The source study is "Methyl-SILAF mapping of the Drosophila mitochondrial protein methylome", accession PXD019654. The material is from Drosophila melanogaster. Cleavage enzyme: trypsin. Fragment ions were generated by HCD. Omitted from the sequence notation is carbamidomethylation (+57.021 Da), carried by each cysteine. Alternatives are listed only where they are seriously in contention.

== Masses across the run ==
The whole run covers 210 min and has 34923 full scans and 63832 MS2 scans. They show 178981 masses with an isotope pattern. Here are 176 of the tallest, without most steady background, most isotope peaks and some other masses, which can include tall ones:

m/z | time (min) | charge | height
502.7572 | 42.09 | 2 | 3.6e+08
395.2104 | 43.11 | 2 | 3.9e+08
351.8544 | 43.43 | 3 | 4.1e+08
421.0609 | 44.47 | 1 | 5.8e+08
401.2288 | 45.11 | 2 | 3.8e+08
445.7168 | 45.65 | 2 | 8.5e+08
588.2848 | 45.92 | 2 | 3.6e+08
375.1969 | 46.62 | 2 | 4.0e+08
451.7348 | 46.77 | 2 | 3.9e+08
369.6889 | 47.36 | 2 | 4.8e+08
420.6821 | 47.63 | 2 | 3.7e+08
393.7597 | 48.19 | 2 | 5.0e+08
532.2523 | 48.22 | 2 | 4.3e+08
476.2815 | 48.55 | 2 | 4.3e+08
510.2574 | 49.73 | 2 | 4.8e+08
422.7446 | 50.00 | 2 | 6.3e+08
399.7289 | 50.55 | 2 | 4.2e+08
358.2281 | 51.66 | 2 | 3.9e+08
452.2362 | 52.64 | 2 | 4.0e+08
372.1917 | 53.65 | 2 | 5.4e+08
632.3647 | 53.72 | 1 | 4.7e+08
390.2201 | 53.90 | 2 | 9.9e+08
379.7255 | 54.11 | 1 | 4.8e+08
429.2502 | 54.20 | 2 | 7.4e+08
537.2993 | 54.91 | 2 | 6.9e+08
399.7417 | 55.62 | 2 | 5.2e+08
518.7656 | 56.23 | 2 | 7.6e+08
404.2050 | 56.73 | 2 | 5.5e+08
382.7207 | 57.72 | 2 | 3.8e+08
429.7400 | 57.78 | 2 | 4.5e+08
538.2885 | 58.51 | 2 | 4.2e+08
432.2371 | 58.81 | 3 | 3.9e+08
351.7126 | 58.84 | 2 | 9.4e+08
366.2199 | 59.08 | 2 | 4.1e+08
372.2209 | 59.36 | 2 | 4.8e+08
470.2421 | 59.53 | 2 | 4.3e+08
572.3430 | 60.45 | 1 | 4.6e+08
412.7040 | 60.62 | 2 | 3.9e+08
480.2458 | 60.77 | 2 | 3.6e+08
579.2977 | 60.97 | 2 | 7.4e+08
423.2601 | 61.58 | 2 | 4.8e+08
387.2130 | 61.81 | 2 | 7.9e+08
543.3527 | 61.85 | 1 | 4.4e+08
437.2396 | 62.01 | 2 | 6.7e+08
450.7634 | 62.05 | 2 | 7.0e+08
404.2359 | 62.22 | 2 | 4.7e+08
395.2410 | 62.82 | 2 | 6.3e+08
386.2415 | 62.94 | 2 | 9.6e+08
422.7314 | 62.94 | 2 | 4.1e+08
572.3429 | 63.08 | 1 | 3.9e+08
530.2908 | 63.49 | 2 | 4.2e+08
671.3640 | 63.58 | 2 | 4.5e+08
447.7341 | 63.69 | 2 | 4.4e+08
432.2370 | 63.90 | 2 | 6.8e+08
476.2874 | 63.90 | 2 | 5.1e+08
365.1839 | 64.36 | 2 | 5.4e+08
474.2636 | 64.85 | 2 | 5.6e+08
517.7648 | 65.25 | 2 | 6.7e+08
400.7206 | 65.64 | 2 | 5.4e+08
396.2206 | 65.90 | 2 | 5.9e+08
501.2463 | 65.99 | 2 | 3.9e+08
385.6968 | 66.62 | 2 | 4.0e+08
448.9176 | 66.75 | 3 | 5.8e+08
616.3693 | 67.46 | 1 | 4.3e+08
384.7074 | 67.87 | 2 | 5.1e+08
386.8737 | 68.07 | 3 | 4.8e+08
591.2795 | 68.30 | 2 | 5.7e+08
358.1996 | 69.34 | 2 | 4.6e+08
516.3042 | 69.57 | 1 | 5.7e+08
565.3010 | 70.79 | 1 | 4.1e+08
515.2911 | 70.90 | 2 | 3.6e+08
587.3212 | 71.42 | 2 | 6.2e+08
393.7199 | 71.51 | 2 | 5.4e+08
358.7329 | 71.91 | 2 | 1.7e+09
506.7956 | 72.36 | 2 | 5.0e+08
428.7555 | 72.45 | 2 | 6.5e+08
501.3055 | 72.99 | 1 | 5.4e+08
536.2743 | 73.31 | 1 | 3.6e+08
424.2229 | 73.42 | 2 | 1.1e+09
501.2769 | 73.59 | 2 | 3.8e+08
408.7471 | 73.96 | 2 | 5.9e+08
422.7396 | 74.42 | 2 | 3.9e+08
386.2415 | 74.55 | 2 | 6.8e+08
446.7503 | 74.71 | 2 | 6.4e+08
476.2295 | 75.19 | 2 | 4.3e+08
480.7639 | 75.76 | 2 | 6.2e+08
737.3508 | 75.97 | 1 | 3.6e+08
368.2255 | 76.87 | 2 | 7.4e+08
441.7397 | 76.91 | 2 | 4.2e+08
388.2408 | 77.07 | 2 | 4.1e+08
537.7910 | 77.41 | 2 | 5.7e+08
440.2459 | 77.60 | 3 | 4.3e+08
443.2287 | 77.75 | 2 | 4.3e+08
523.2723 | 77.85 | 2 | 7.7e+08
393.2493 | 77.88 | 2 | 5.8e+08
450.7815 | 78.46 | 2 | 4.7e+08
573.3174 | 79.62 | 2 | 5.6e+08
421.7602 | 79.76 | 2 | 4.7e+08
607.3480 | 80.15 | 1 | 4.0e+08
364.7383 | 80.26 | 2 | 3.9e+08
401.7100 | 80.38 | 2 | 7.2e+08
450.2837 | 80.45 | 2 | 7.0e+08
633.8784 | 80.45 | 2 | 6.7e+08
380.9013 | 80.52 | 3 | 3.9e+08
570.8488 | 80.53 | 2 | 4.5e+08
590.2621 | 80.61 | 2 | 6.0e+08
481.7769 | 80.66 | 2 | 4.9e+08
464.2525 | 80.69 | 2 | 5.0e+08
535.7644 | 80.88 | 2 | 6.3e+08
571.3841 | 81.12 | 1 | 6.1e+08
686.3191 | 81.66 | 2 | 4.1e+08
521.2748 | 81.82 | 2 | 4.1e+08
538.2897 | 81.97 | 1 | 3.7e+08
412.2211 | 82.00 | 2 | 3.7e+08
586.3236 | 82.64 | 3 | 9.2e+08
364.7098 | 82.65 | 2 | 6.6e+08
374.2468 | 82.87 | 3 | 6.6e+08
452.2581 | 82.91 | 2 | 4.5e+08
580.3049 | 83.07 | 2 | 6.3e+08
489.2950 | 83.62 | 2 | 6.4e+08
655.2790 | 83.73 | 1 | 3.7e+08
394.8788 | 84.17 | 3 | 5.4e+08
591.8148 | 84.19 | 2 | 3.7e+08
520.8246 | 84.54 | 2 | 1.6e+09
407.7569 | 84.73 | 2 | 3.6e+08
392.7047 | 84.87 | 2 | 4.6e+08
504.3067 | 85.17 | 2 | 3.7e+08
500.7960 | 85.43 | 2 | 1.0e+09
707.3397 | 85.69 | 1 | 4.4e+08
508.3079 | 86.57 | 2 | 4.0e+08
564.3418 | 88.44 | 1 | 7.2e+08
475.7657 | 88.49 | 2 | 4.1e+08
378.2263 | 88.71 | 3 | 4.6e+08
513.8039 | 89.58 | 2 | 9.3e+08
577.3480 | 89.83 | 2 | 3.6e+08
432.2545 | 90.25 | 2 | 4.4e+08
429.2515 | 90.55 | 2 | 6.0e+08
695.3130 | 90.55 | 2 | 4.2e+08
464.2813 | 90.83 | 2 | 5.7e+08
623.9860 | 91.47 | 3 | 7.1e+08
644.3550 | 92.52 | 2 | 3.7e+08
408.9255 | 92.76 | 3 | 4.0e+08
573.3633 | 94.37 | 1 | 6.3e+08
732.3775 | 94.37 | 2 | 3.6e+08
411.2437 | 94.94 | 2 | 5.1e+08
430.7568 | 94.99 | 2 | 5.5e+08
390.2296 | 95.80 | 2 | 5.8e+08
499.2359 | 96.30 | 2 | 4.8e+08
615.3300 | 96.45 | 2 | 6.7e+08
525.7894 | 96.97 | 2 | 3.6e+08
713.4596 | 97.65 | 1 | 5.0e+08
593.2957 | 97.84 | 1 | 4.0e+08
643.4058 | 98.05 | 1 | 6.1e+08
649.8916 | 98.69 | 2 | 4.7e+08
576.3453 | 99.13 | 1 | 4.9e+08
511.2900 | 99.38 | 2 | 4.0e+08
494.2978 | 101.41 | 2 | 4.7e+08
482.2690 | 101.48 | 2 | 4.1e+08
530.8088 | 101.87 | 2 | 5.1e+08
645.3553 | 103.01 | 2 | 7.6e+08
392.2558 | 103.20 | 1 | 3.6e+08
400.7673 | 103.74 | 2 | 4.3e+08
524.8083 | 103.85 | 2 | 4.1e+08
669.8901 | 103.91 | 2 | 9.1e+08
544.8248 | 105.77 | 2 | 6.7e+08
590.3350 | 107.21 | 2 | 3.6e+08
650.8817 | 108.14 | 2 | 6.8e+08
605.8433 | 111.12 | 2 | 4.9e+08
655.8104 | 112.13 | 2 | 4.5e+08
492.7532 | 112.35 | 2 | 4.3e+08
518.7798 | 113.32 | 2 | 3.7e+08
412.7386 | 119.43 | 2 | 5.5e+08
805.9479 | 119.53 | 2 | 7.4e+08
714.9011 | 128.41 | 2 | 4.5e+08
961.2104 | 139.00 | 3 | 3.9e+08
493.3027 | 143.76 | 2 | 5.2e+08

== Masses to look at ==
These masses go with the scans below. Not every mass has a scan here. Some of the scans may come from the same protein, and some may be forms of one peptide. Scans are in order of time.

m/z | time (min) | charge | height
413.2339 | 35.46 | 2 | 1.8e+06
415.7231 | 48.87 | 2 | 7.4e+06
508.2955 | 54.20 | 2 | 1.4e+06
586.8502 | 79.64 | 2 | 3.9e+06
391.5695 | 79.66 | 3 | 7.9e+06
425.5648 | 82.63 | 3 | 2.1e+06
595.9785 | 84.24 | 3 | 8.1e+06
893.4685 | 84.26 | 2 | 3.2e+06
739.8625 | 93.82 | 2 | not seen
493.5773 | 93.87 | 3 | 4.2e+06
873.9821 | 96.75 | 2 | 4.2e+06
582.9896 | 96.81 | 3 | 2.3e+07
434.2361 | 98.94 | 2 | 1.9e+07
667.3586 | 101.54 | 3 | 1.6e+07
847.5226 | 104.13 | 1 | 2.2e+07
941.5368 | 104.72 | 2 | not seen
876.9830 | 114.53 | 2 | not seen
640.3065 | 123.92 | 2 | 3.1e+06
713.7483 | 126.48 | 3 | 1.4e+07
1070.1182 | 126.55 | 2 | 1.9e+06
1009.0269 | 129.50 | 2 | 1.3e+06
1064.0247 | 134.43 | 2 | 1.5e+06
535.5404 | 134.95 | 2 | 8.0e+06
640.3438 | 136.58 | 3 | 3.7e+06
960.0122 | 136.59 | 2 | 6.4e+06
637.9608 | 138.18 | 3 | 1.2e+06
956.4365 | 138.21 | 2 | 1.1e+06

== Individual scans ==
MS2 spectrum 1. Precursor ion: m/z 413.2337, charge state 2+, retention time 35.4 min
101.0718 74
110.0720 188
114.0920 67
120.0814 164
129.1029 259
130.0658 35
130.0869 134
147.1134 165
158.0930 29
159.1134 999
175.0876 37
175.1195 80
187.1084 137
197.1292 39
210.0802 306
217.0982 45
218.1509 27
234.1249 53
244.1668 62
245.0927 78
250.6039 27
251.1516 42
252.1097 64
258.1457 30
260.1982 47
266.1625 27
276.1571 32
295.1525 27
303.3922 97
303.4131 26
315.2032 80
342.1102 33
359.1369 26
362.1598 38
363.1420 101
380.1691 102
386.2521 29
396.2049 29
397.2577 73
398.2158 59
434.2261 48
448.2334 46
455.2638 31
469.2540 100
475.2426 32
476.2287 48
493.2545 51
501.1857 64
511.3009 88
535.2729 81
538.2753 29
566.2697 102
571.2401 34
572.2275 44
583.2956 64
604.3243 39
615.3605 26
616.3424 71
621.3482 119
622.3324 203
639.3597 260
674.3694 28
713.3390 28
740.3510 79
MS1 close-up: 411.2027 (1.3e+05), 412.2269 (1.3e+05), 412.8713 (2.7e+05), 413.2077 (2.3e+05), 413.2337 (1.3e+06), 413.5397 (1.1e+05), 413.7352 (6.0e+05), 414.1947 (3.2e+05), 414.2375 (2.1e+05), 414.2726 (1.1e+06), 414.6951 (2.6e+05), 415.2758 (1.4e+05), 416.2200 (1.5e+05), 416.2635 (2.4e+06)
Peptide: SVQNHIK
Confidence in the match: 0.90
Other possibilities: none
Fragment ions: 147.1134 = y1; 260.1982 = y2; 397.2577 = y3; 511.3009 = y4; 639.3597 = y5; 187.1084 = b2; 566.2697 = b5; 129.1029 = y1-18; 130.0869 = y1-17; 622.3324 = y5-17; 159.1134 = a2; 538.2753 = a5; 251.1516 = internal HI; 252.1097 = internal NH; 380.1691 = internal QNH; 493.2545 = internal QNHI; 101.0718 = Imm-Q; 110.0720 = Imm-H

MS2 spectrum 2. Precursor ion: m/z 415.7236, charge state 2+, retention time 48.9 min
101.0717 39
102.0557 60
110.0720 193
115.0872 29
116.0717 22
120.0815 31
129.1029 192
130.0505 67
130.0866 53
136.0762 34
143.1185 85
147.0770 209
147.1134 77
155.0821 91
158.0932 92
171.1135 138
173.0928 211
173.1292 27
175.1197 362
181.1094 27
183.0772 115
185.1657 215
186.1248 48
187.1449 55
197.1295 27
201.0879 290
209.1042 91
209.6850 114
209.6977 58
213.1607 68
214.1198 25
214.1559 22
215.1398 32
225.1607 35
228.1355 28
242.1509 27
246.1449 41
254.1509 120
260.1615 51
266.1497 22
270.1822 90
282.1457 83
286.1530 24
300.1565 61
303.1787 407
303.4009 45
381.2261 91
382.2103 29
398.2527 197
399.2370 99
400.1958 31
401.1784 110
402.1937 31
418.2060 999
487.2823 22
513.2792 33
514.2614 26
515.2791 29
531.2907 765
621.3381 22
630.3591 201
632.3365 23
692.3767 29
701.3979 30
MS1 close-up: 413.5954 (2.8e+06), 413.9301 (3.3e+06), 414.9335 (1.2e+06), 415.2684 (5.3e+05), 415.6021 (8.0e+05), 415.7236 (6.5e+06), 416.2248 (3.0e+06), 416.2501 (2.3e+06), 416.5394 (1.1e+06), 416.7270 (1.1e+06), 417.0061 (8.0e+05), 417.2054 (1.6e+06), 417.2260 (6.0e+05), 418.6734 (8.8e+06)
Peptide: EAVLN[Deamidated]GAR
Confidence in the match: 0.99
Other possibilities: none
Fragment ions: 175.1197 = y1; 303.1787 = y3; 418.2060 = y4; 531.2907 = y5; 266.1497 = y5^2; 630.3591 = y6; 701.3979 = y7; 201.0879 = b2; 300.1565 = b3; 158.0932 = y1-17; 286.1530 = y3-17; 400.1958 = y4-18; 401.1784 = y4-17; 514.2614 = y5-17; 183.0772 = b2-18; 282.1457 = b3-18; 102.0557 = a1; 173.0928 = a2; 143.1185 = internal AV-28; 171.1135 = internal AV; 185.1657 = internal VL-28; 213.1607 = internal VL

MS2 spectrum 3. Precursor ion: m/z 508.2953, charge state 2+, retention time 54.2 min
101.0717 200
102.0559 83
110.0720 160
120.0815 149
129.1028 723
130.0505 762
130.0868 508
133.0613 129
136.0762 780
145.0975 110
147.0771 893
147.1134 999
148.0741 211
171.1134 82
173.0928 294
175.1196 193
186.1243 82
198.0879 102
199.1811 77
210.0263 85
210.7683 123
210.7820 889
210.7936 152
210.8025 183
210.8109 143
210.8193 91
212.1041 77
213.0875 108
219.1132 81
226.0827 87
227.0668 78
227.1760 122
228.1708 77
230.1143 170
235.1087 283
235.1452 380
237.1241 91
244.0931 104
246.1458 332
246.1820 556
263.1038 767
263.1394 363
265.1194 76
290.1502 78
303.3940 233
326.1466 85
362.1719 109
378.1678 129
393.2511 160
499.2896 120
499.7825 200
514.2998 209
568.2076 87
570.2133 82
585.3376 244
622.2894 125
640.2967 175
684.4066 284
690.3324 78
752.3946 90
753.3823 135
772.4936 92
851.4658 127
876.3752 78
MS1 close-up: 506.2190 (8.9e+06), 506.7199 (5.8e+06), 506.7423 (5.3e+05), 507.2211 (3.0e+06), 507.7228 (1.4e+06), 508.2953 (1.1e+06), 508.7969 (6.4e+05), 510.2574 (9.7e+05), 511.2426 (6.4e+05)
Peptide: QDDGKLLVK
Confidence in the match: 0.90
Other possibilities: none
Fragment ions: 147.1134 = y1; 246.1820 = y2; 772.4936 = y7; 244.0931 = b2; 129.1028 = y1-18; 130.0868 = y1-17; 228.1708 = y2-18; 226.0827 = b2-18; 227.0668 = b2-17; 640.2967 = b6-17; 752.3946 = b7-18; 753.3823 = b7-17; 851.4658 = b8-18; 101.0717 = a1; 499.2896 = precursor-18^2; 499.7825 = precursor-17^2

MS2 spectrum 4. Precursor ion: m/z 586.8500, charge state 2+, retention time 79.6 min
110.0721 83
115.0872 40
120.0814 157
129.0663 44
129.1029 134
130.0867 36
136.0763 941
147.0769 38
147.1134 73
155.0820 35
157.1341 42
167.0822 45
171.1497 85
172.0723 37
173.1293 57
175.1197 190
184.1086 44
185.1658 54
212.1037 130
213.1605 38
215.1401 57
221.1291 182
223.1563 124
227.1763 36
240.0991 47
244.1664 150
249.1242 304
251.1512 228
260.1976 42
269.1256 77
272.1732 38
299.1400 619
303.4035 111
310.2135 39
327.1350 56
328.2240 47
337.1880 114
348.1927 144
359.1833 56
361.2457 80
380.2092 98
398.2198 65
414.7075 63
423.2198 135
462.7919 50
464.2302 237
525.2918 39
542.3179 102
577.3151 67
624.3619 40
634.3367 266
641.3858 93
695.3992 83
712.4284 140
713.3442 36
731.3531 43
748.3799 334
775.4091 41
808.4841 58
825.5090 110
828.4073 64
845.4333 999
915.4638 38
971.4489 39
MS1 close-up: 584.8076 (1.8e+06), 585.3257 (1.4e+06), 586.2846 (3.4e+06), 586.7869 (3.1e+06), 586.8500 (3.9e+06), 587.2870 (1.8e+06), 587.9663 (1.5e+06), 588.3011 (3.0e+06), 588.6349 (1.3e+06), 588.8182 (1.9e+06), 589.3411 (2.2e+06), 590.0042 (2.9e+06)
Peptide: TFVIAVGGRPR
Confidence in the match: 0.99
Other possibilities: none
Fragment ions: 175.1197 = y1; 272.1732 = y2; 542.3179 = y5; 641.3858 = y6; 712.4284 = y7; 825.5090 = y8; 462.7919 = y9^2; 249.1242 = b2; 348.1927 = b3; 525.2918 = y5-17; 624.3619 = y6-17; 695.3992 = y7-17; 808.4841 = y8-17; 221.1291 = a2; 120.0814 = Imm-F

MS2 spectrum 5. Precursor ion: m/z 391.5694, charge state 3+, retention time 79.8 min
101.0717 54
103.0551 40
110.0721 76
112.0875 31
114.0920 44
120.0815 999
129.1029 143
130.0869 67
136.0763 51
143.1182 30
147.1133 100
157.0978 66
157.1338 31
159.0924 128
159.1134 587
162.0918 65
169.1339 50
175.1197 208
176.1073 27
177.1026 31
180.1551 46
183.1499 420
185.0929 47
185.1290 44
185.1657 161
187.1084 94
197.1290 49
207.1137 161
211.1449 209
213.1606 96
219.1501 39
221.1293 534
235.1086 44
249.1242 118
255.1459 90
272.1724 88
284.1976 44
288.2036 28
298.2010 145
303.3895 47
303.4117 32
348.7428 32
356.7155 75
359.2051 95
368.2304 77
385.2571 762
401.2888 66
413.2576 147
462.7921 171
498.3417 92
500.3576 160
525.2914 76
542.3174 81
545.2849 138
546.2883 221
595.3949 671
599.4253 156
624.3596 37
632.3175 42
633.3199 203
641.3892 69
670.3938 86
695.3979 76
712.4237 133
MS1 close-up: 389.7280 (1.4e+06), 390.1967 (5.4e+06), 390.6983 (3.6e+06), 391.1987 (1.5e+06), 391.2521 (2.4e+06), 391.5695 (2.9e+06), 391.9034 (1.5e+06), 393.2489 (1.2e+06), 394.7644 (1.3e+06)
The same neutral mass as scan 4, at another charge and at about the same time. The peaks in common include that scan's b2, y1, y2, y5, y6, y7 and y9^2.
Peptide: TFVIAVGGRPR
Confidence in the match: 0.99
Other possibilities: none
Fragment ions: 175.1197 = y1; 272.1724 = y2; 542.3174 = y5; 641.3892 = y6; 712.4237 = y7; 356.7155 = y7^2; 413.2576 = y8^2; 462.7921 = y9^2; 249.1242 = b2; 255.1459 = y2-17; 525.2914 = y5-17; 624.3596 = y6-17; 695.3979 = y7-17; 670.3938 = b7-18; 221.1293 = a2; 284.1976 = internal VIA; 112.0875 = Imm-R-17; 120.0815 = Imm-F

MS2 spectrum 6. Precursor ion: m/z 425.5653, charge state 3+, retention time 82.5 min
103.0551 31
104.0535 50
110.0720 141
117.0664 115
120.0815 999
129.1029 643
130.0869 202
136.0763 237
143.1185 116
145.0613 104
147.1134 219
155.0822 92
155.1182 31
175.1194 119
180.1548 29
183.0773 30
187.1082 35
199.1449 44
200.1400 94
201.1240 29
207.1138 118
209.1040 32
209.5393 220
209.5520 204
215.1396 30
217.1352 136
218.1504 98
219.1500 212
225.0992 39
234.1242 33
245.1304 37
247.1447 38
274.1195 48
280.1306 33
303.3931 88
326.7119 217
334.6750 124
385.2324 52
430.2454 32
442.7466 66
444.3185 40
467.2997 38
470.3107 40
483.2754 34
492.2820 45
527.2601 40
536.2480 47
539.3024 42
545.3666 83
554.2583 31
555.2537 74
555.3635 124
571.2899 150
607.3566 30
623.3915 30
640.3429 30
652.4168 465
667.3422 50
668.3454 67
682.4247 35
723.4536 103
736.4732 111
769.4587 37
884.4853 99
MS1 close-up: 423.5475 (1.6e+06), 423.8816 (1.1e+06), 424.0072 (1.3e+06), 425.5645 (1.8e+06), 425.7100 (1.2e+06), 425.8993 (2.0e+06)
Peptide: GSFVDSHTLLAK
Confidence in the match: 0.99
Other possibilities: none
Fragment ions: 147.1134 = y1; 218.1504 = y2; 444.3185 = y4; 545.3666 = y5; 682.4247 = y6; 769.4587 = y7; 385.2324 = y7^2; 884.4853 = y8; 442.7466 = y8^2; 492.2820 = y9^2; 145.0613 = b2; 129.1029 = y1-18; 130.0869 = y1-17; 200.1400 = y2-18; 201.1240 = y2-17; 483.2754 = y9-18^2; 274.1195 = b3-18; 117.0664 = a2; 110.0720 = Imm-H; 120.0815 = Imm-F

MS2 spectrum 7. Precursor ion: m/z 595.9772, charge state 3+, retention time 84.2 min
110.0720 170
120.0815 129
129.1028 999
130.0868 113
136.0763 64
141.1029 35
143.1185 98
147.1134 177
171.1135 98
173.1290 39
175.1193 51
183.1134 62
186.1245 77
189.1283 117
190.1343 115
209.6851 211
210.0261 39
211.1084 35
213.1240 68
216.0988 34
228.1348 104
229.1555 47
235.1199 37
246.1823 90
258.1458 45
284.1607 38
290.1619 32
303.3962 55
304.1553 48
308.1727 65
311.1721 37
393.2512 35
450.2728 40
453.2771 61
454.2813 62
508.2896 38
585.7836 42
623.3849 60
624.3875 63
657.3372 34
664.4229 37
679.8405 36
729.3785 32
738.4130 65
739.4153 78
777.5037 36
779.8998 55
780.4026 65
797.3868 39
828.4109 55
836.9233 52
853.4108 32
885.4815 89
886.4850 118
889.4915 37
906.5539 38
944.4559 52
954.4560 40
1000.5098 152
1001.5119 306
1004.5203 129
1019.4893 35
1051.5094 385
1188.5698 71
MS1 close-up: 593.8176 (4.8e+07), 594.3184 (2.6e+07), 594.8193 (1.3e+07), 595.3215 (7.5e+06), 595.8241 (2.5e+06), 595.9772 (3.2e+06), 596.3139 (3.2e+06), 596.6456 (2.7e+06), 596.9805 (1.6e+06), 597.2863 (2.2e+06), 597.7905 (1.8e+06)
Peptide: INTVGIHPTTAEEFTR
Confidence in the match: 0.99
Other possibilities: none
Fragment ions: 175.1193 = y1; 853.4108 = y7; 954.4560 = y8; 1051.5094 = y9; 1188.5698 = y10; 679.8405 = y12^2; 729.3785 = y13^2; 779.8998 = y14^2; 836.9233 = y15^2; 228.1348 = b2; 585.7836 = y10-18^2; 828.4109 = y15-17^2; 211.1084 = b2-17; 311.1721 = b3-18; 258.1458 = internal TVG; 308.1727 = internal GIH; 110.0720 = Imm-H; 120.0815 = Imm-F; 780.4026 = y14^2 13C

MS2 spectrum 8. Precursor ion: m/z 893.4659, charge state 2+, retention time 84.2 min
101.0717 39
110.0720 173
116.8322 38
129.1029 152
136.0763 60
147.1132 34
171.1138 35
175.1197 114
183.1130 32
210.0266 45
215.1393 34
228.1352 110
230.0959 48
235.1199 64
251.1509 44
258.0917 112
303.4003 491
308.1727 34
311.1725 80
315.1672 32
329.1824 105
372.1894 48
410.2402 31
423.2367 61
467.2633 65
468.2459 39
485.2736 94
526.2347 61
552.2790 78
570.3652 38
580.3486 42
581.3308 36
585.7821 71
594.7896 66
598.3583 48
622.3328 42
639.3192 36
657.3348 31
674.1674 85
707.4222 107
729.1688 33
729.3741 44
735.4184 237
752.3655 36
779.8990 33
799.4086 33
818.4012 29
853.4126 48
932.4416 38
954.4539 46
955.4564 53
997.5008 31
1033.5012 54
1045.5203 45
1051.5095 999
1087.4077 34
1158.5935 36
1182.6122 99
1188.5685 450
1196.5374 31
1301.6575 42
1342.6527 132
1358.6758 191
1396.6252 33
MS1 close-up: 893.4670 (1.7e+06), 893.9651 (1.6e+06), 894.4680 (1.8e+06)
The same neutral mass as scan 7, at another charge and at about the same time. Shared peaks include scan 7's b2, y1, y7, y8, y9, y10, y13^2 and y14^2.
Peptide: INTVGIHPTTAEEFTR
Confidence in the match: 0.99
Other possibilities: none
Fragment ions: 175.1197 = y1; 423.2367 = y3; 552.2790 = y4; 752.3655 = y6; 853.4126 = y7; 954.4539 = y8; 1051.5095 = y9; 1188.5685 = y10; 594.7896 = y10^2; 1301.6575 = y11; 1358.6758 = y12; 729.3741 = y13^2; 779.8990 = y14^2; 228.1352 = b2; 329.1824 = b3; 485.2736 = b5; 598.3583 = b6; 735.4184 = b7; 467.2633 = b9^2; 1033.5012 = y9-18; 585.7821 = y10-18^2; 311.1725 = b3-18; 410.2402 = b4-18; 468.2459 = b5-17; 580.3486 = b6-18; 581.3308 = b6-17; 570.3652 = a6; 707.4222 = a7; 171.1138 = internal GI; 235.1199 = internal HP; 251.1509 = internal IH; 308.1727 = internal GIH; 315.1672 = internal NTV; 372.1894 = internal NTVG; 110.0720 = Imm-H; 955.4564 = y8 13C

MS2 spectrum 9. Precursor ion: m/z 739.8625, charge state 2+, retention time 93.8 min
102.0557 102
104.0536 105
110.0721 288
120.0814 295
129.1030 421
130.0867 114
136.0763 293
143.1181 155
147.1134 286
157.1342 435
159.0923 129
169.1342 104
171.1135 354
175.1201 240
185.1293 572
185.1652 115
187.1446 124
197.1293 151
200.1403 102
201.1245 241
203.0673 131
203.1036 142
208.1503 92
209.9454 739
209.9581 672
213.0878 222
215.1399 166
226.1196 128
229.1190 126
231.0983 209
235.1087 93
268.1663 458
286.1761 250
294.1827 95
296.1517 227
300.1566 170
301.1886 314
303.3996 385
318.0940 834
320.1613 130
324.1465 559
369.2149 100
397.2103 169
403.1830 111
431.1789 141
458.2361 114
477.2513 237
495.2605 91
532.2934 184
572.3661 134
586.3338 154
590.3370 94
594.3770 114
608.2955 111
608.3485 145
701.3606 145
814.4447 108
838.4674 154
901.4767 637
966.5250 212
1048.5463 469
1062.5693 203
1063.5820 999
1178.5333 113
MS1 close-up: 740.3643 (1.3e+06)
Peptide: SDDLFSLDREPGK
Confidence in the match: 0.99
Other possibilities: none
Fragment ions: 147.1134 = y1; 301.1886 = y3; 586.3338 = y5; 701.3606 = y6; 814.4447 = y7; 901.4767 = y8; 1048.5463 = y9; 203.0673 = b2; 318.0940 = b3; 431.1789 = b4; 1178.5333 = b10; 129.1030 = y1-18; 130.0867 = y1-17; 403.1830 = a4; 102.0557 = Imm-E; 120.0814 = Imm-F

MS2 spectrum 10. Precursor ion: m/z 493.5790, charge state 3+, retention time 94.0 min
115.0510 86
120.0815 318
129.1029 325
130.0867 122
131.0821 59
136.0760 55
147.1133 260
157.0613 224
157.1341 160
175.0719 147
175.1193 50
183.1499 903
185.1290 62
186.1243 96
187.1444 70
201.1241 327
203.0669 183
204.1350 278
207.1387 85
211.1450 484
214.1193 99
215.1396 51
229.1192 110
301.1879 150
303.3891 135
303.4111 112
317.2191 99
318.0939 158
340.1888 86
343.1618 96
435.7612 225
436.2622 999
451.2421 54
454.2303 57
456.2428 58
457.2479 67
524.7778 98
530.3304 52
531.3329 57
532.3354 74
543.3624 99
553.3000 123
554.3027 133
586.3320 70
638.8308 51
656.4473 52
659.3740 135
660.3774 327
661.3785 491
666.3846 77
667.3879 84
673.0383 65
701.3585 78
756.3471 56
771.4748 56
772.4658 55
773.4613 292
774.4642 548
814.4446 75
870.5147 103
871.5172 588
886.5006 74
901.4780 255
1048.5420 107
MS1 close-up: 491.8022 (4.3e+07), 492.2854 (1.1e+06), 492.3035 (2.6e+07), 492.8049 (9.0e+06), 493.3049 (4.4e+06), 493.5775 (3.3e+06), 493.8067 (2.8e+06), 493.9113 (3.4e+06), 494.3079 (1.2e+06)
Same neutral mass as scan 9, at another charge and at about the same time. Shared peaks include that scan's b3, y1, y3, y5, y6, y7, y8 and y9.
Peptide: SDDLFSLDREPGK
Confidence in the match: 0.99
Other possibilities: none
Fragment ions: 147.1133 = y1; 204.1350 = y2; 301.1879 = y3; 586.3320 = y5; 701.3585 = y6; 814.4446 = y7; 901.4780 = y8; 451.2421 = y8^2; 1048.5420 = y9; 524.7778 = y9^2; 638.8308 = y11^2; 203.0669 = b2; 318.0939 = b3; 129.1029 = y1-18; 130.0867 = y1-17; 186.1243 = y2-18; 175.0719 = a2; 120.0815 = Imm-F

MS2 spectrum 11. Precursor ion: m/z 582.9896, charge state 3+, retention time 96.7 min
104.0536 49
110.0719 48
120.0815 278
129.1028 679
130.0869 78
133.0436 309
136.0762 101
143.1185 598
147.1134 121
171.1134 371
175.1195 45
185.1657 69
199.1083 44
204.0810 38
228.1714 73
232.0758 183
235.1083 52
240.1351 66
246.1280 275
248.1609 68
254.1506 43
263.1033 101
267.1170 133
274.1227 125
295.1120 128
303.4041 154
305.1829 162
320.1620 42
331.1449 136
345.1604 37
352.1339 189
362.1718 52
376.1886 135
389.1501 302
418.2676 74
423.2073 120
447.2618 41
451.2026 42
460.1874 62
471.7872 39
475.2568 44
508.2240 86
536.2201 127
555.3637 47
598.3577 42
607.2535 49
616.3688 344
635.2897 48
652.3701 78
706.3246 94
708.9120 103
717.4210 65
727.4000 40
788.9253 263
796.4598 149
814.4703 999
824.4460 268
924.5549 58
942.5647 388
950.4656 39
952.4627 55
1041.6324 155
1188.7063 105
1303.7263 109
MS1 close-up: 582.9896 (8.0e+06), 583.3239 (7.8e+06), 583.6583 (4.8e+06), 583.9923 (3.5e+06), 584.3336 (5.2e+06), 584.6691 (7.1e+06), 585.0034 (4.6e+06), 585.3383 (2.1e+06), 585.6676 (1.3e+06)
Peptide: VACLDFVKPTPTLGTK
Confidence in the match: 0.99
Other possibilities: none
Fragment ions: 147.1134 = y1; 248.1609 = y2; 305.1829 = y3; 418.2676 = y4; 616.3688 = y6; 717.4210 = y7; 814.4703 = y8; 942.5647 = y9; 471.7872 = y9^2; 1041.6324 = y10; 1188.7063 = y11; 1303.7263 = y12; 652.3701 = y12^2; 708.9120 = y13^2; 788.9253 = y14^2; 824.4460 = y15^2; 171.1134 = b2; 331.1449 = b3; 706.3246 = b6; 129.1028 = y1-18; 130.0869 = y1-17; 598.3577 = y6-18; 796.4598 = y8-18; 924.5549 = y9-18; 143.1185 = a2; 199.1083 = internal PT; 204.0810 = internal AC-28; 228.1714 = internal VK; 232.0758 = internal AC; 235.1083 = internal DF-28; 246.1280 = internal CL-28; 263.1033 = internal DF; 274.1227 = internal CL; 345.1604 = internal ACL; 362.1718 = internal DFV; 376.1886 = internal LDF; 389.1501 = internal CLD; 460.1874 = internal ACLD; 475.2568 = internal LDFV; 536.2201 = internal CLDF; 120.0815 = Imm-F; 133.0436 = Imm-C(cam)

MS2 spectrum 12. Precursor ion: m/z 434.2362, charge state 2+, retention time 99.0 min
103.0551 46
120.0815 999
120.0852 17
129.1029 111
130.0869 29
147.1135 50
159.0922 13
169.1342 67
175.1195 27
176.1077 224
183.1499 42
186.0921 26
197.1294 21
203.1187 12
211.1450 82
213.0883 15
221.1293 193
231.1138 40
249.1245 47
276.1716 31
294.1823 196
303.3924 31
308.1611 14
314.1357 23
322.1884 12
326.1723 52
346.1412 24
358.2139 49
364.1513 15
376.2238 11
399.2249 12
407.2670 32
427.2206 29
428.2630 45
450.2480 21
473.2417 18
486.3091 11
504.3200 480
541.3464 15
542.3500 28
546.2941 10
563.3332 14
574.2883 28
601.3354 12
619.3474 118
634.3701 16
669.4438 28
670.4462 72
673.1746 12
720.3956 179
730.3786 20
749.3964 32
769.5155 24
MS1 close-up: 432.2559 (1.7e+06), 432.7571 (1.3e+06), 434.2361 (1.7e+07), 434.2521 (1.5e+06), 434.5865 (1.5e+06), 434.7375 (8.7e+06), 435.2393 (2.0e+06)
Peptide: FTDPLKF
Confidence in the match: 0.60
Other possibilities: FTDLLMK (0.05); none of these (0.35)
Fragment ions (first sequence): 294.1823 = y2; 407.2670 = y3; 504.3200 = y4; 619.3474 = y5; 720.3956 = y6; 249.1245 = b2; 364.1513 = b3; 574.2883 = b5; 276.1716 = y2-18; 486.3091 = y4-18; 601.3354 = y5-18; 231.1138 = b2-18; 346.1412 = b3-18; 221.1293 = a2; 546.2941 = a5; 183.1499 = internal PL-28; 211.1450 = internal PL; 213.0883 = internal DP; 314.1357 = internal TDP; 326.1723 = internal DPL; 427.2206 = internal TDPL; 120.0815 = Imm-F

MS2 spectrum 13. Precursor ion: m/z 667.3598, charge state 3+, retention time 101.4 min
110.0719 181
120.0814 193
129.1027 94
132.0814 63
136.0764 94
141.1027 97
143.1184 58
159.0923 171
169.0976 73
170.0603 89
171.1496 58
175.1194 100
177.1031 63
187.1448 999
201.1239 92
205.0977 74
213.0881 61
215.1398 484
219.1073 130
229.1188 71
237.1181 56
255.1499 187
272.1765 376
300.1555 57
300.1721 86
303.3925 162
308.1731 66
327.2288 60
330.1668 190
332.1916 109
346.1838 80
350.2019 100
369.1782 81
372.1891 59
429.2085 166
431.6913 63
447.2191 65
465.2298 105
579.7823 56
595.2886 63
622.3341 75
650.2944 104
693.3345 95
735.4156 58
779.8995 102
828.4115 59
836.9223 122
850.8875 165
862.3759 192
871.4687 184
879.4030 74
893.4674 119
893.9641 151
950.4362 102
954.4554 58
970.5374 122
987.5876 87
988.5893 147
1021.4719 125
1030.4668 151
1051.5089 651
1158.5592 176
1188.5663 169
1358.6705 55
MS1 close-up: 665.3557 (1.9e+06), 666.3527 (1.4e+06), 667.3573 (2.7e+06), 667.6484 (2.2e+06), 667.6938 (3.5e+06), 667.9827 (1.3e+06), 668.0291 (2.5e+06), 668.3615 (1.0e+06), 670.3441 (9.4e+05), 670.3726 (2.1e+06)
Against scan 8, the neutral mass is about 214.14 Da heavier. Shared peaks include scan 8's y1, y8, y9, y10, y12 and y14^2.
Peptide: TLINTVGIHPTTAEEFTR
Confidence in the match: 0.80
Other possibilities: TLLNTVGIHPTTAEEFTR (0.05)
I/L variants: identical fragment masses.
Fragment ions (first sequence): 175.1194 = y1; 954.4554 = y8; 1051.5089 = y9; 1188.5663 = y10; 1358.6705 = y12; 779.8995 = y14^2; 836.9223 = y15^2; 893.4674 = y16^2; 215.1398 = b2; 828.4115 = y15-17^2; 187.1448 = a2; 300.1555 = internal PTT; 308.1731 = internal GIH; 372.1891 = internal NTVG; 110.0719 = Imm-H; 120.0814 = Imm-F; 893.9641 = y16^2 13C
Looks chimeric with: WILEGQDHAAADFAEGGGR (3+), giving 300.1721 = b2; 346.1838 = y4; 693.3345 = y7; 879.4030 = y9; 950.4362 = y10; 1021.4719 = y11

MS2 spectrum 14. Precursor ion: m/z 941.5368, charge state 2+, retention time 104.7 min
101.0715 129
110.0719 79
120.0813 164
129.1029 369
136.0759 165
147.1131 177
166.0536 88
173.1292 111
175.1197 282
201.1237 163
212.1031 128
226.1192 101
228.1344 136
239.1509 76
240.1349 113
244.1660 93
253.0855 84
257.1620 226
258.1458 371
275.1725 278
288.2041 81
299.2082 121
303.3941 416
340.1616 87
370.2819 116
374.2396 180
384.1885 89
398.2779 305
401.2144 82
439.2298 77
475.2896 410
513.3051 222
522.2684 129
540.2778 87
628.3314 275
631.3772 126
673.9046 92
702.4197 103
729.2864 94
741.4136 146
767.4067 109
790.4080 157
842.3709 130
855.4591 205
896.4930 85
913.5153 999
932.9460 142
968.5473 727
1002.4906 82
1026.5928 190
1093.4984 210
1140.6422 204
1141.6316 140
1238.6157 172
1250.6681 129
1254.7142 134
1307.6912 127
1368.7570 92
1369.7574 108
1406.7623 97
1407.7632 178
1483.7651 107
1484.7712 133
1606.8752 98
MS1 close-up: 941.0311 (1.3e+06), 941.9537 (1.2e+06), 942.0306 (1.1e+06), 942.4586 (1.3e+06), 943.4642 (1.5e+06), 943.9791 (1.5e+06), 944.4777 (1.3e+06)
Peptide: KGLVDDLNLPNAGVTVQK as its M+1 isotope
Confidence in the match: 0.90
Other possibilities: none
Fragment ions: 147.1131 = y1; 275.1725 = y2; 374.2396 = y3; 475.2896 = y4; 631.3772 = y6; 702.4197 = y7; 913.5153 = y9; 1026.5928 = y10; 1140.6422 = y11; 1368.7570 = y13; 1483.7651 = y14; 299.2082 = b3; 398.2779 = b4; 513.3051 = b5; 628.3314 = b6; 741.4136 = b7; 855.4591 = b8; 968.5473 = b9; 1250.6681 = b12; 1307.6912 = b13; 1406.7623 = b14; 1606.8752 = b16; 129.1029 = y1-18; 257.1620 = y2-18; 258.1458 = y2-17; 896.4930 = y9-17; 370.2819 = a4; 173.1292 = internal VT-28; 201.1237 = internal VT; 212.1031 = internal PN; 228.1344 = internal LN; 340.1616 = internal PNAG; 439.2298 = internal NLPN; 540.2778 = internal PNAGVT; 101.0715 = Imm-Q; 1369.7574 = y13 13C; 1407.7632 = b14 13C; 1484.7712 = y14 13C

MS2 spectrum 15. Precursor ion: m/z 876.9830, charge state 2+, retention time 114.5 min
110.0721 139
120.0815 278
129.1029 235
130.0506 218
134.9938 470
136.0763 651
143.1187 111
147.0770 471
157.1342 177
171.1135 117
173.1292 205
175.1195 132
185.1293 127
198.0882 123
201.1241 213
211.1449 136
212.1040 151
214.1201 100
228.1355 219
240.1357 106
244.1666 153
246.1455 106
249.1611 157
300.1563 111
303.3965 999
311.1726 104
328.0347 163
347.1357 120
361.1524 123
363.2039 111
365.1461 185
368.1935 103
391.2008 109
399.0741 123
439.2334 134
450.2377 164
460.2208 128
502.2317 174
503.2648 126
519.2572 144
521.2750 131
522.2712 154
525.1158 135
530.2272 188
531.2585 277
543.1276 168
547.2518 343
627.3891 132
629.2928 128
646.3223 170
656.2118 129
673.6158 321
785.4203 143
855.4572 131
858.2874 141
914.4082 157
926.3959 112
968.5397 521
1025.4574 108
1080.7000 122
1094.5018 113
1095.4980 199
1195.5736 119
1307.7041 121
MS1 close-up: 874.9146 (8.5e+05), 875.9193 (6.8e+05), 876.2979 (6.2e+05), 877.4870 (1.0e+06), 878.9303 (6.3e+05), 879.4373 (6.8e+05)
Peptide: KGLVDDLNLPNAGVTVQ
Confidence in the match: 0.85
Other possibilities: none of these (0.15)
Fragment ions: 147.0770 = y1; 246.1455 = y2; 785.4203 = y8; 855.4572 = b8; 968.5397 = b9; 1307.7041 = b13; 130.0506 = y1-17; 228.1355 = y2-18

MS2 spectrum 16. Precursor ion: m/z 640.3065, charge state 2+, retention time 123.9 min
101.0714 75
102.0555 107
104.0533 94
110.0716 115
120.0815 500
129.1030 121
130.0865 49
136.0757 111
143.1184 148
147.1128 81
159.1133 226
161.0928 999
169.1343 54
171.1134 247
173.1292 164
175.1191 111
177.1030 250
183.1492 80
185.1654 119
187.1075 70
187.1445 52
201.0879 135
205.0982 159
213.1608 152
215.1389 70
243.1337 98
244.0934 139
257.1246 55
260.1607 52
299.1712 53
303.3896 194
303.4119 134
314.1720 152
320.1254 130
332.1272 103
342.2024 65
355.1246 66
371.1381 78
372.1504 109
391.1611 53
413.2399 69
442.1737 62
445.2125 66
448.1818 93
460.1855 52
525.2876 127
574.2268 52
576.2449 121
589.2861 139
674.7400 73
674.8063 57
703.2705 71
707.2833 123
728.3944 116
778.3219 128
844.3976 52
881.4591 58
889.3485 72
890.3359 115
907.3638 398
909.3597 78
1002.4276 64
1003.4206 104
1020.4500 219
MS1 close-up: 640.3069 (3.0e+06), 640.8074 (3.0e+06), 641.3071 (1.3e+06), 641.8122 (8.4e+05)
Peptide: GFDQQMAELVAA
Confidence in the match: 0.99
Other possibilities: none
Fragment ions: 161.0928 = y2; 260.1607 = y3; 205.0982 = b2; 320.1254 = b3; 448.1818 = b4; 576.2449 = b5; 707.2833 = b6; 778.3219 = b7; 907.3638 = b8; 1020.4500 = b9; 889.3485 = b8-18; 890.3359 = b8-17; 1003.4206 = b9-17; 177.1030 = a2; 143.1184 = internal VA-28; 171.1134 = internal VA; 185.1654 = internal LV-28; 201.0879 = internal AE; 213.1608 = internal LV; 215.1389 = internal EL-28; 243.1337 = internal EL; 244.0934 = internal DQ; 257.1246 = internal QQ; 314.1720 = internal AEL; 332.1272 = internal MAE; 342.2024 = internal ELV; 372.1504 = internal DQQ; 391.1611 = internal FDQ; 413.2399 = internal AELV; 445.2125 = internal MAEL; 460.1855 = internal QMAE; 101.0714 = Imm-Q; 102.0555 = Imm-E; 104.0533 = Imm-M; 120.0815 = Imm-F

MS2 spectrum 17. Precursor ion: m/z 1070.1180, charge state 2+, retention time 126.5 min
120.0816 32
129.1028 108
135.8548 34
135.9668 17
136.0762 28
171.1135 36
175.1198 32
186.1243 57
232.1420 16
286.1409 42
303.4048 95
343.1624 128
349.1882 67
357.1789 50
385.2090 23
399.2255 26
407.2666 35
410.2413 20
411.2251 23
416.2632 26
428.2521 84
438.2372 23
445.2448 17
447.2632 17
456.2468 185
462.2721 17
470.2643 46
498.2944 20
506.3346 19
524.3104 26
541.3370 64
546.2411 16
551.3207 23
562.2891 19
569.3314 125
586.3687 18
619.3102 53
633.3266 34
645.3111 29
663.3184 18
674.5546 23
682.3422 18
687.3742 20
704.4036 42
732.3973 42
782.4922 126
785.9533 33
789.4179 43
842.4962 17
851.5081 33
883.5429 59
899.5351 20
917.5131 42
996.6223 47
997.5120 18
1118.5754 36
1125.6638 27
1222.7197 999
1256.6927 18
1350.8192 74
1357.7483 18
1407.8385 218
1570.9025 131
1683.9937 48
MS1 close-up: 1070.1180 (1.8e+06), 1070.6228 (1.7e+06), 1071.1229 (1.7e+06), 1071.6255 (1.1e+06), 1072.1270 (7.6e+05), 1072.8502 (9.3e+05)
Peptide: AVGDIIYGKPELTPVAVLAGR
Confidence in the match: 0.99
Other possibilities: none
Fragment ions: 175.1198 = y1; 232.1420 = y2; 416.2632 = y4; 586.3687 = y6; 782.4922 = y8; 883.5429 = y9; 996.6223 = y10; 1125.6638 = y11; 1222.7197 = y12; 1350.8192 = y13; 1407.8385 = y14; 1570.9025 = y15; 785.9533 = y15^2; 1683.9937 = y16; 842.4962 = y16^2; 171.1135 = b2; 343.1624 = b4; 456.2468 = b5; 569.3314 = b6; 732.3973 = b7; 789.4179 = b8; 917.5131 = b9; 1256.6927 = b12; 1357.7483 = b13; 438.2372 = b5-18; 551.3207 = b6-18; 428.2521 = a5; 541.3370 = a6; 704.4036 = a7; 186.1243 = internal GK; 286.1409 = internal GDI; 349.1882 = internal YGK; 385.2090 = internal VGDI; 399.2255 = internal GDII; 447.2632 = internal IIYG; 462.2721 = internal IYGK; 136.0762 = Imm-Y

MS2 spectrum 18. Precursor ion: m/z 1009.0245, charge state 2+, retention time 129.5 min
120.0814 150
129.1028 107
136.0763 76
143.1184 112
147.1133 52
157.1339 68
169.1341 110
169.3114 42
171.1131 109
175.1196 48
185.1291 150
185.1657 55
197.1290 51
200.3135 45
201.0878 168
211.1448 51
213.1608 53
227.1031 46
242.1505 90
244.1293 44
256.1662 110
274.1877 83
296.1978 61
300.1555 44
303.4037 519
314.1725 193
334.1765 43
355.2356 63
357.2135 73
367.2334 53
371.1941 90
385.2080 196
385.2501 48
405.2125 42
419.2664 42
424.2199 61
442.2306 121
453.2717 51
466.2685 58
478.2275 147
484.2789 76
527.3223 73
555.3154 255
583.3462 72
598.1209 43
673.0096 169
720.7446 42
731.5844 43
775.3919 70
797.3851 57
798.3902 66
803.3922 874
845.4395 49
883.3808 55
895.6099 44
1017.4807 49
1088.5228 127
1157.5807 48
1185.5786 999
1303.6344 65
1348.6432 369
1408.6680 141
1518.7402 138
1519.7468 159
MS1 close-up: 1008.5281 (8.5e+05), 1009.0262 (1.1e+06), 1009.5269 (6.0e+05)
Peptide: unidentified

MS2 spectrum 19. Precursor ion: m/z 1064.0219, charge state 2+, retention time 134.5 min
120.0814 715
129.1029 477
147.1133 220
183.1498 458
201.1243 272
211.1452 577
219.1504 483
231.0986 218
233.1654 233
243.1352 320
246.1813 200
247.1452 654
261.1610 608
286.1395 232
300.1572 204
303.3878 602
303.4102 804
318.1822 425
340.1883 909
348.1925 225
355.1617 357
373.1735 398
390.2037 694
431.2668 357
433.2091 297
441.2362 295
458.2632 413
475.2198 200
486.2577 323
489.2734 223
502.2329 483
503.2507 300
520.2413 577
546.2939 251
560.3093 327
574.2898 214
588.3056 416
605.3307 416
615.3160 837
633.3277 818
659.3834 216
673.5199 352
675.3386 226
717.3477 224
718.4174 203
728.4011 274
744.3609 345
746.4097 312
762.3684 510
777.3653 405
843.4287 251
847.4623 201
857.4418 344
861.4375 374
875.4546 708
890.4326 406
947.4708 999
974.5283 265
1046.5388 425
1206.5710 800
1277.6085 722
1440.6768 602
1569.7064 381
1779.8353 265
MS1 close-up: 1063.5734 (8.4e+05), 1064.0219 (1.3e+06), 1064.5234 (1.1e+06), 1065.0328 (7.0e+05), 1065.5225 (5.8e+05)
Peptide: VFTPLEYACVGLSEEDAVK
Confidence in the match: 0.99
Other possibilities: none
Fragment ions: 147.1133 = y1; 246.1813 = y2; 777.3653 = y7; 947.4708 = y9; 1046.5388 = y10; 1206.5710 = y11; 1277.6085 = y12; 1440.6768 = y13; 1569.7064 = y14; 247.1452 = b2; 348.1925 = b3; 129.1029 = y1-18; 219.1504 = a2; 286.1395 = internal DAV; 340.1883 = internal PLE; 441.2362 = internal TPLE; 503.2507 = internal PLEY; 574.2898 = internal PLEYA; 120.0814 = Imm-F

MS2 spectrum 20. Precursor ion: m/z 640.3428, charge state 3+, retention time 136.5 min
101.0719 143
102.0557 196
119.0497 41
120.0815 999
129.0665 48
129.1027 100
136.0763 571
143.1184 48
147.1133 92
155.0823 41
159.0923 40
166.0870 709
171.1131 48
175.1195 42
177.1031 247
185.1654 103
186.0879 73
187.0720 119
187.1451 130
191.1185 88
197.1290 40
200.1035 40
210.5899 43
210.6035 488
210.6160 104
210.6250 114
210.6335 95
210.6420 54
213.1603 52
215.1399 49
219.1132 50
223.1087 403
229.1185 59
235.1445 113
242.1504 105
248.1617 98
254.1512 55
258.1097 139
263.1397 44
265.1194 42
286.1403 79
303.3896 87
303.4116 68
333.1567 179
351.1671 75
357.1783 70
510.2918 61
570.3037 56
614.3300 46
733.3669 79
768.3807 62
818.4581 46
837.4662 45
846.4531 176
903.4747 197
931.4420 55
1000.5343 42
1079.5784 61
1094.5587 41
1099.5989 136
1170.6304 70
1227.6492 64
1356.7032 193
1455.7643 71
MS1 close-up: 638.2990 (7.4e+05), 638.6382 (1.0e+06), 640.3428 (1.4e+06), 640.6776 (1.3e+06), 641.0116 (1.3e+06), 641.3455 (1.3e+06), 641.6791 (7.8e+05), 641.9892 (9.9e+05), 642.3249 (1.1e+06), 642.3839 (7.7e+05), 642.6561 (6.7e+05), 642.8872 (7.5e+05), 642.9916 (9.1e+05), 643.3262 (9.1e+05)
Peptide: VYGLHYIGPVAGEVIQGF
Confidence in the match: 0.99
Other possibilities: none
Fragment ions: 166.0870 = y1; 223.1087 = y2; 351.1671 = y3; 263.1397 = b2; 570.3037 = b5; 733.3669 = b6; 846.4531 = b7; 903.4747 = b8; 1000.5343 = b9; 1099.5989 = b10; 1170.6304 = b11; 1227.6492 = b12; 614.3300 = b12^2; 1356.7032 = b13; 1455.7643 = b14; 333.1567 = y3-18; 235.1445 = a2; 818.4581 = a7; 129.0665 = internal AG; 143.1184 = internal GL-28; 155.0823 = internal GP; 171.1131 = internal GL; 185.1654 = internal VI-28; 186.0879 = internal QG; 187.0720 = internal GE; 197.1290 = internal PV; 213.1603 = internal VI; 229.1185 = internal EV; 242.1504 = internal IQ; 254.1512 = internal GPV; 258.1097 = internal AGE; 286.1403 = internal GEV; 357.1783 = internal VAGE; 101.0719 = Imm-Q; 102.0557 = Imm-E; 120.0815 = Imm-F; 136.0763 = Imm-Y

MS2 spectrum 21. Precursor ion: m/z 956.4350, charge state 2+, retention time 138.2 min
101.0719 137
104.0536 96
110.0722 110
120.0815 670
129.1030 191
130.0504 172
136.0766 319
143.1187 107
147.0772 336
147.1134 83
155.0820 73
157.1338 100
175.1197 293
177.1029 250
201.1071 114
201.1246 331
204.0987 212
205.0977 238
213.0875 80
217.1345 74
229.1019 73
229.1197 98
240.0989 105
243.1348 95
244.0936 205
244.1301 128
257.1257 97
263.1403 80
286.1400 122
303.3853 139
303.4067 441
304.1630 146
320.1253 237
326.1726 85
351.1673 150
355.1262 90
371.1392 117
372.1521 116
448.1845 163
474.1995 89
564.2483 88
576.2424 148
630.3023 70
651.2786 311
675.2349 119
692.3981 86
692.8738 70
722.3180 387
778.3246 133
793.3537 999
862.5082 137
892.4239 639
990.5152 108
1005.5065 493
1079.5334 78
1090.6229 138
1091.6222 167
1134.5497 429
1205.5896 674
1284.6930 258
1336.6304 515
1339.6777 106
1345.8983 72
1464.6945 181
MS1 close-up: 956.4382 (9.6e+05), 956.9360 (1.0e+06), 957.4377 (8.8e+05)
Relative to scan 16, the neutral mass is about 632.26 Da heavier. Shared peaks include that scan's b2, b3, b4, b5 and b7. Moved by the same mass: that scan's y2 to 793.3537 (y7 here), y3 to 892.4239 (y8 here).
Peptide: GFDQQMAELVAASMEER
Confidence in the match: 0.99
Other possibilities: none
Fragment ions: 175.1197 = y1; 304.1630 = y2; 564.2483 = y4; 651.2786 = y5; 722.3180 = y6; 793.3537 = y7; 892.4239 = y8; 1005.5065 = y9; 1134.5497 = y10; 1205.5896 = y11; 1336.6304 = y12; 1464.6945 = y13; 205.0977 = b2; 320.1253 = b3; 448.1845 = b4; 576.2424 = b5; 778.3246 = b7; 177.1029 = a2; 243.1348 = internal EL; 244.0936 = internal DQ; 257.1257 = internal QQ; 372.1521 = internal DQQ; 101.0719 = Imm-Q; 104.0536 = Imm-M; 120.0815 = Imm-F

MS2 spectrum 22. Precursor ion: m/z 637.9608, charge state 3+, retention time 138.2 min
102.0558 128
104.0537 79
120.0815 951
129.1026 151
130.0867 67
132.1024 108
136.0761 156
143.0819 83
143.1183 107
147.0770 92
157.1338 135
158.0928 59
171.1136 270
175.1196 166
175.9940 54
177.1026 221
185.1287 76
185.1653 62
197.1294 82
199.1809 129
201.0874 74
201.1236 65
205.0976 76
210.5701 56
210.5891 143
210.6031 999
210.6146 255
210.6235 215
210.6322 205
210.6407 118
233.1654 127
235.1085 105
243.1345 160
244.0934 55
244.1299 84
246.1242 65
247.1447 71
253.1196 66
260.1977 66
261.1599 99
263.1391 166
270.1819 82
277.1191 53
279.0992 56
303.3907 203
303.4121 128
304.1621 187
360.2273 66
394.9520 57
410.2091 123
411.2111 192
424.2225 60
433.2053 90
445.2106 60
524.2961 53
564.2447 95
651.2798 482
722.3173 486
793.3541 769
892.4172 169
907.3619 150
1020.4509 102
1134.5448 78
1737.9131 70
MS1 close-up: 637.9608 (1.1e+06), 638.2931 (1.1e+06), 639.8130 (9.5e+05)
The same neutral mass as scan 21, in a different charge state and at about the same time. Shared peaks include that scan's y1, y2, y4, y5, y6, y7, y8 and y10.
Peptide: GFDQQMAELVAASMEER
Confidence in the match: 0.99
Other possibilities: none
Fragment ions: 175.1196 = y1; 304.1621 = y2; 433.2053 = y3; 564.2447 = y4; 651.2798 = y5; 722.3173 = y6; 793.3541 = y7; 892.4172 = y8; 1134.5448 = y10; 205.0976 = b2; 907.3619 = b8; 1020.4509 = b9; 158.0928 = y1-17; 177.1026 = a2; 143.0819 = internal AA; 143.1183 = internal VA-28; 171.1136 = internal VA; 201.0874 = internal AE; 243.1345 = internal EL; 244.0934 = internal DQ; 445.2106 = internal MAEL; 102.0558 = Imm-E; 104.0537 = Imm-M; 120.0815 = Imm-F

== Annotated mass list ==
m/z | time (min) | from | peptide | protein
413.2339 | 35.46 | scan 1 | SVQNHIK | Trxr1 (or a close relative)
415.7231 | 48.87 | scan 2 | EAVLN[Deamidated]GAR | Trxr1
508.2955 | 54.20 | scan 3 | QDDGKLLVK | Trxr1
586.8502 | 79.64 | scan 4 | TFVIAVGGRPR | Trxr1
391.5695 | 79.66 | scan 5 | TFVIAVGGRPR | Trxr1
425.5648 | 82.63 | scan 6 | GSFVDSHTLLAK | Trxr1
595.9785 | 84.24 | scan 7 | INTVGIHPTTAEEFTR | Trxr1 (or a close relative)
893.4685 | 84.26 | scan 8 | INTVGIHPTTAEEFTR | Trxr1 (or a close relative)
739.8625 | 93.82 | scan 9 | SDDLFSLDREPGK | Trxr1
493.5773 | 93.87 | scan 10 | SDDLFSLDREPGK | Trxr1
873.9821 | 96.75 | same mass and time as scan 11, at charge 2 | VACLDFVKPTPTLGTK | Trxr1
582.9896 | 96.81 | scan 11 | VACLDFVKPTPTLGTK | Trxr1
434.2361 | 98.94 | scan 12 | FTDPLKF (uncertain) | -
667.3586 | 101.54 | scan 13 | TLINTVGIHPTTAEEFTR (I or L uncertain) | Trxr1 (or a close relative)
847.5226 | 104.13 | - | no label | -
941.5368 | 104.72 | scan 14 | KGLVDDLNLPNAGVTVQK as its M+1 isotope | Trxr1
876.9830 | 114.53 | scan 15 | KGLVDDLNLPNAGVTVQ | Trxr1
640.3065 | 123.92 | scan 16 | GFDQQMAELVAA | Trxr1
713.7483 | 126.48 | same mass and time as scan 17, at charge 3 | AVGDIIYGKPELTPVAVLAGR | Trxr1
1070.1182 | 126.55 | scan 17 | AVGDIIYGKPELTPVAVLAGR | Trxr1
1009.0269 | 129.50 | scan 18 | no label | -
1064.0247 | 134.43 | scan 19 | VFTPLEYACVGLSEEDAVK | Trxr1
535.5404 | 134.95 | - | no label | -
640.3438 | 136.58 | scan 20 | VYGLHYIGPVAGEVIQGF | Trxr1
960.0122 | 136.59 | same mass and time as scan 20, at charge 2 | VYGLHYIGPVAGEVIQGF | Trxr1
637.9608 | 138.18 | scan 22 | GFDQQMAELVAASMEER | Trxr1
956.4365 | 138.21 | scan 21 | GFDQQMAELVAASMEER | Trxr1

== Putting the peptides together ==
- Scans 1, 2, 3, 4, 5, 6, 7, 8, 9, 10, 11, 13, 14, 15, 16, 17, 19, 20, 21 and 22: 16 peptides of Thioredoxin reductase 1, mitochondrial (Trxr1, P91938). These scans cover residues 132-155, 207-213, 235-246, 258-268, 282-294, 329-345, 361-369, 393-410, 428-448, 471-489, 532-549 and 561-578 of its 596 residues. 3 of the peptides could also come from a close relative.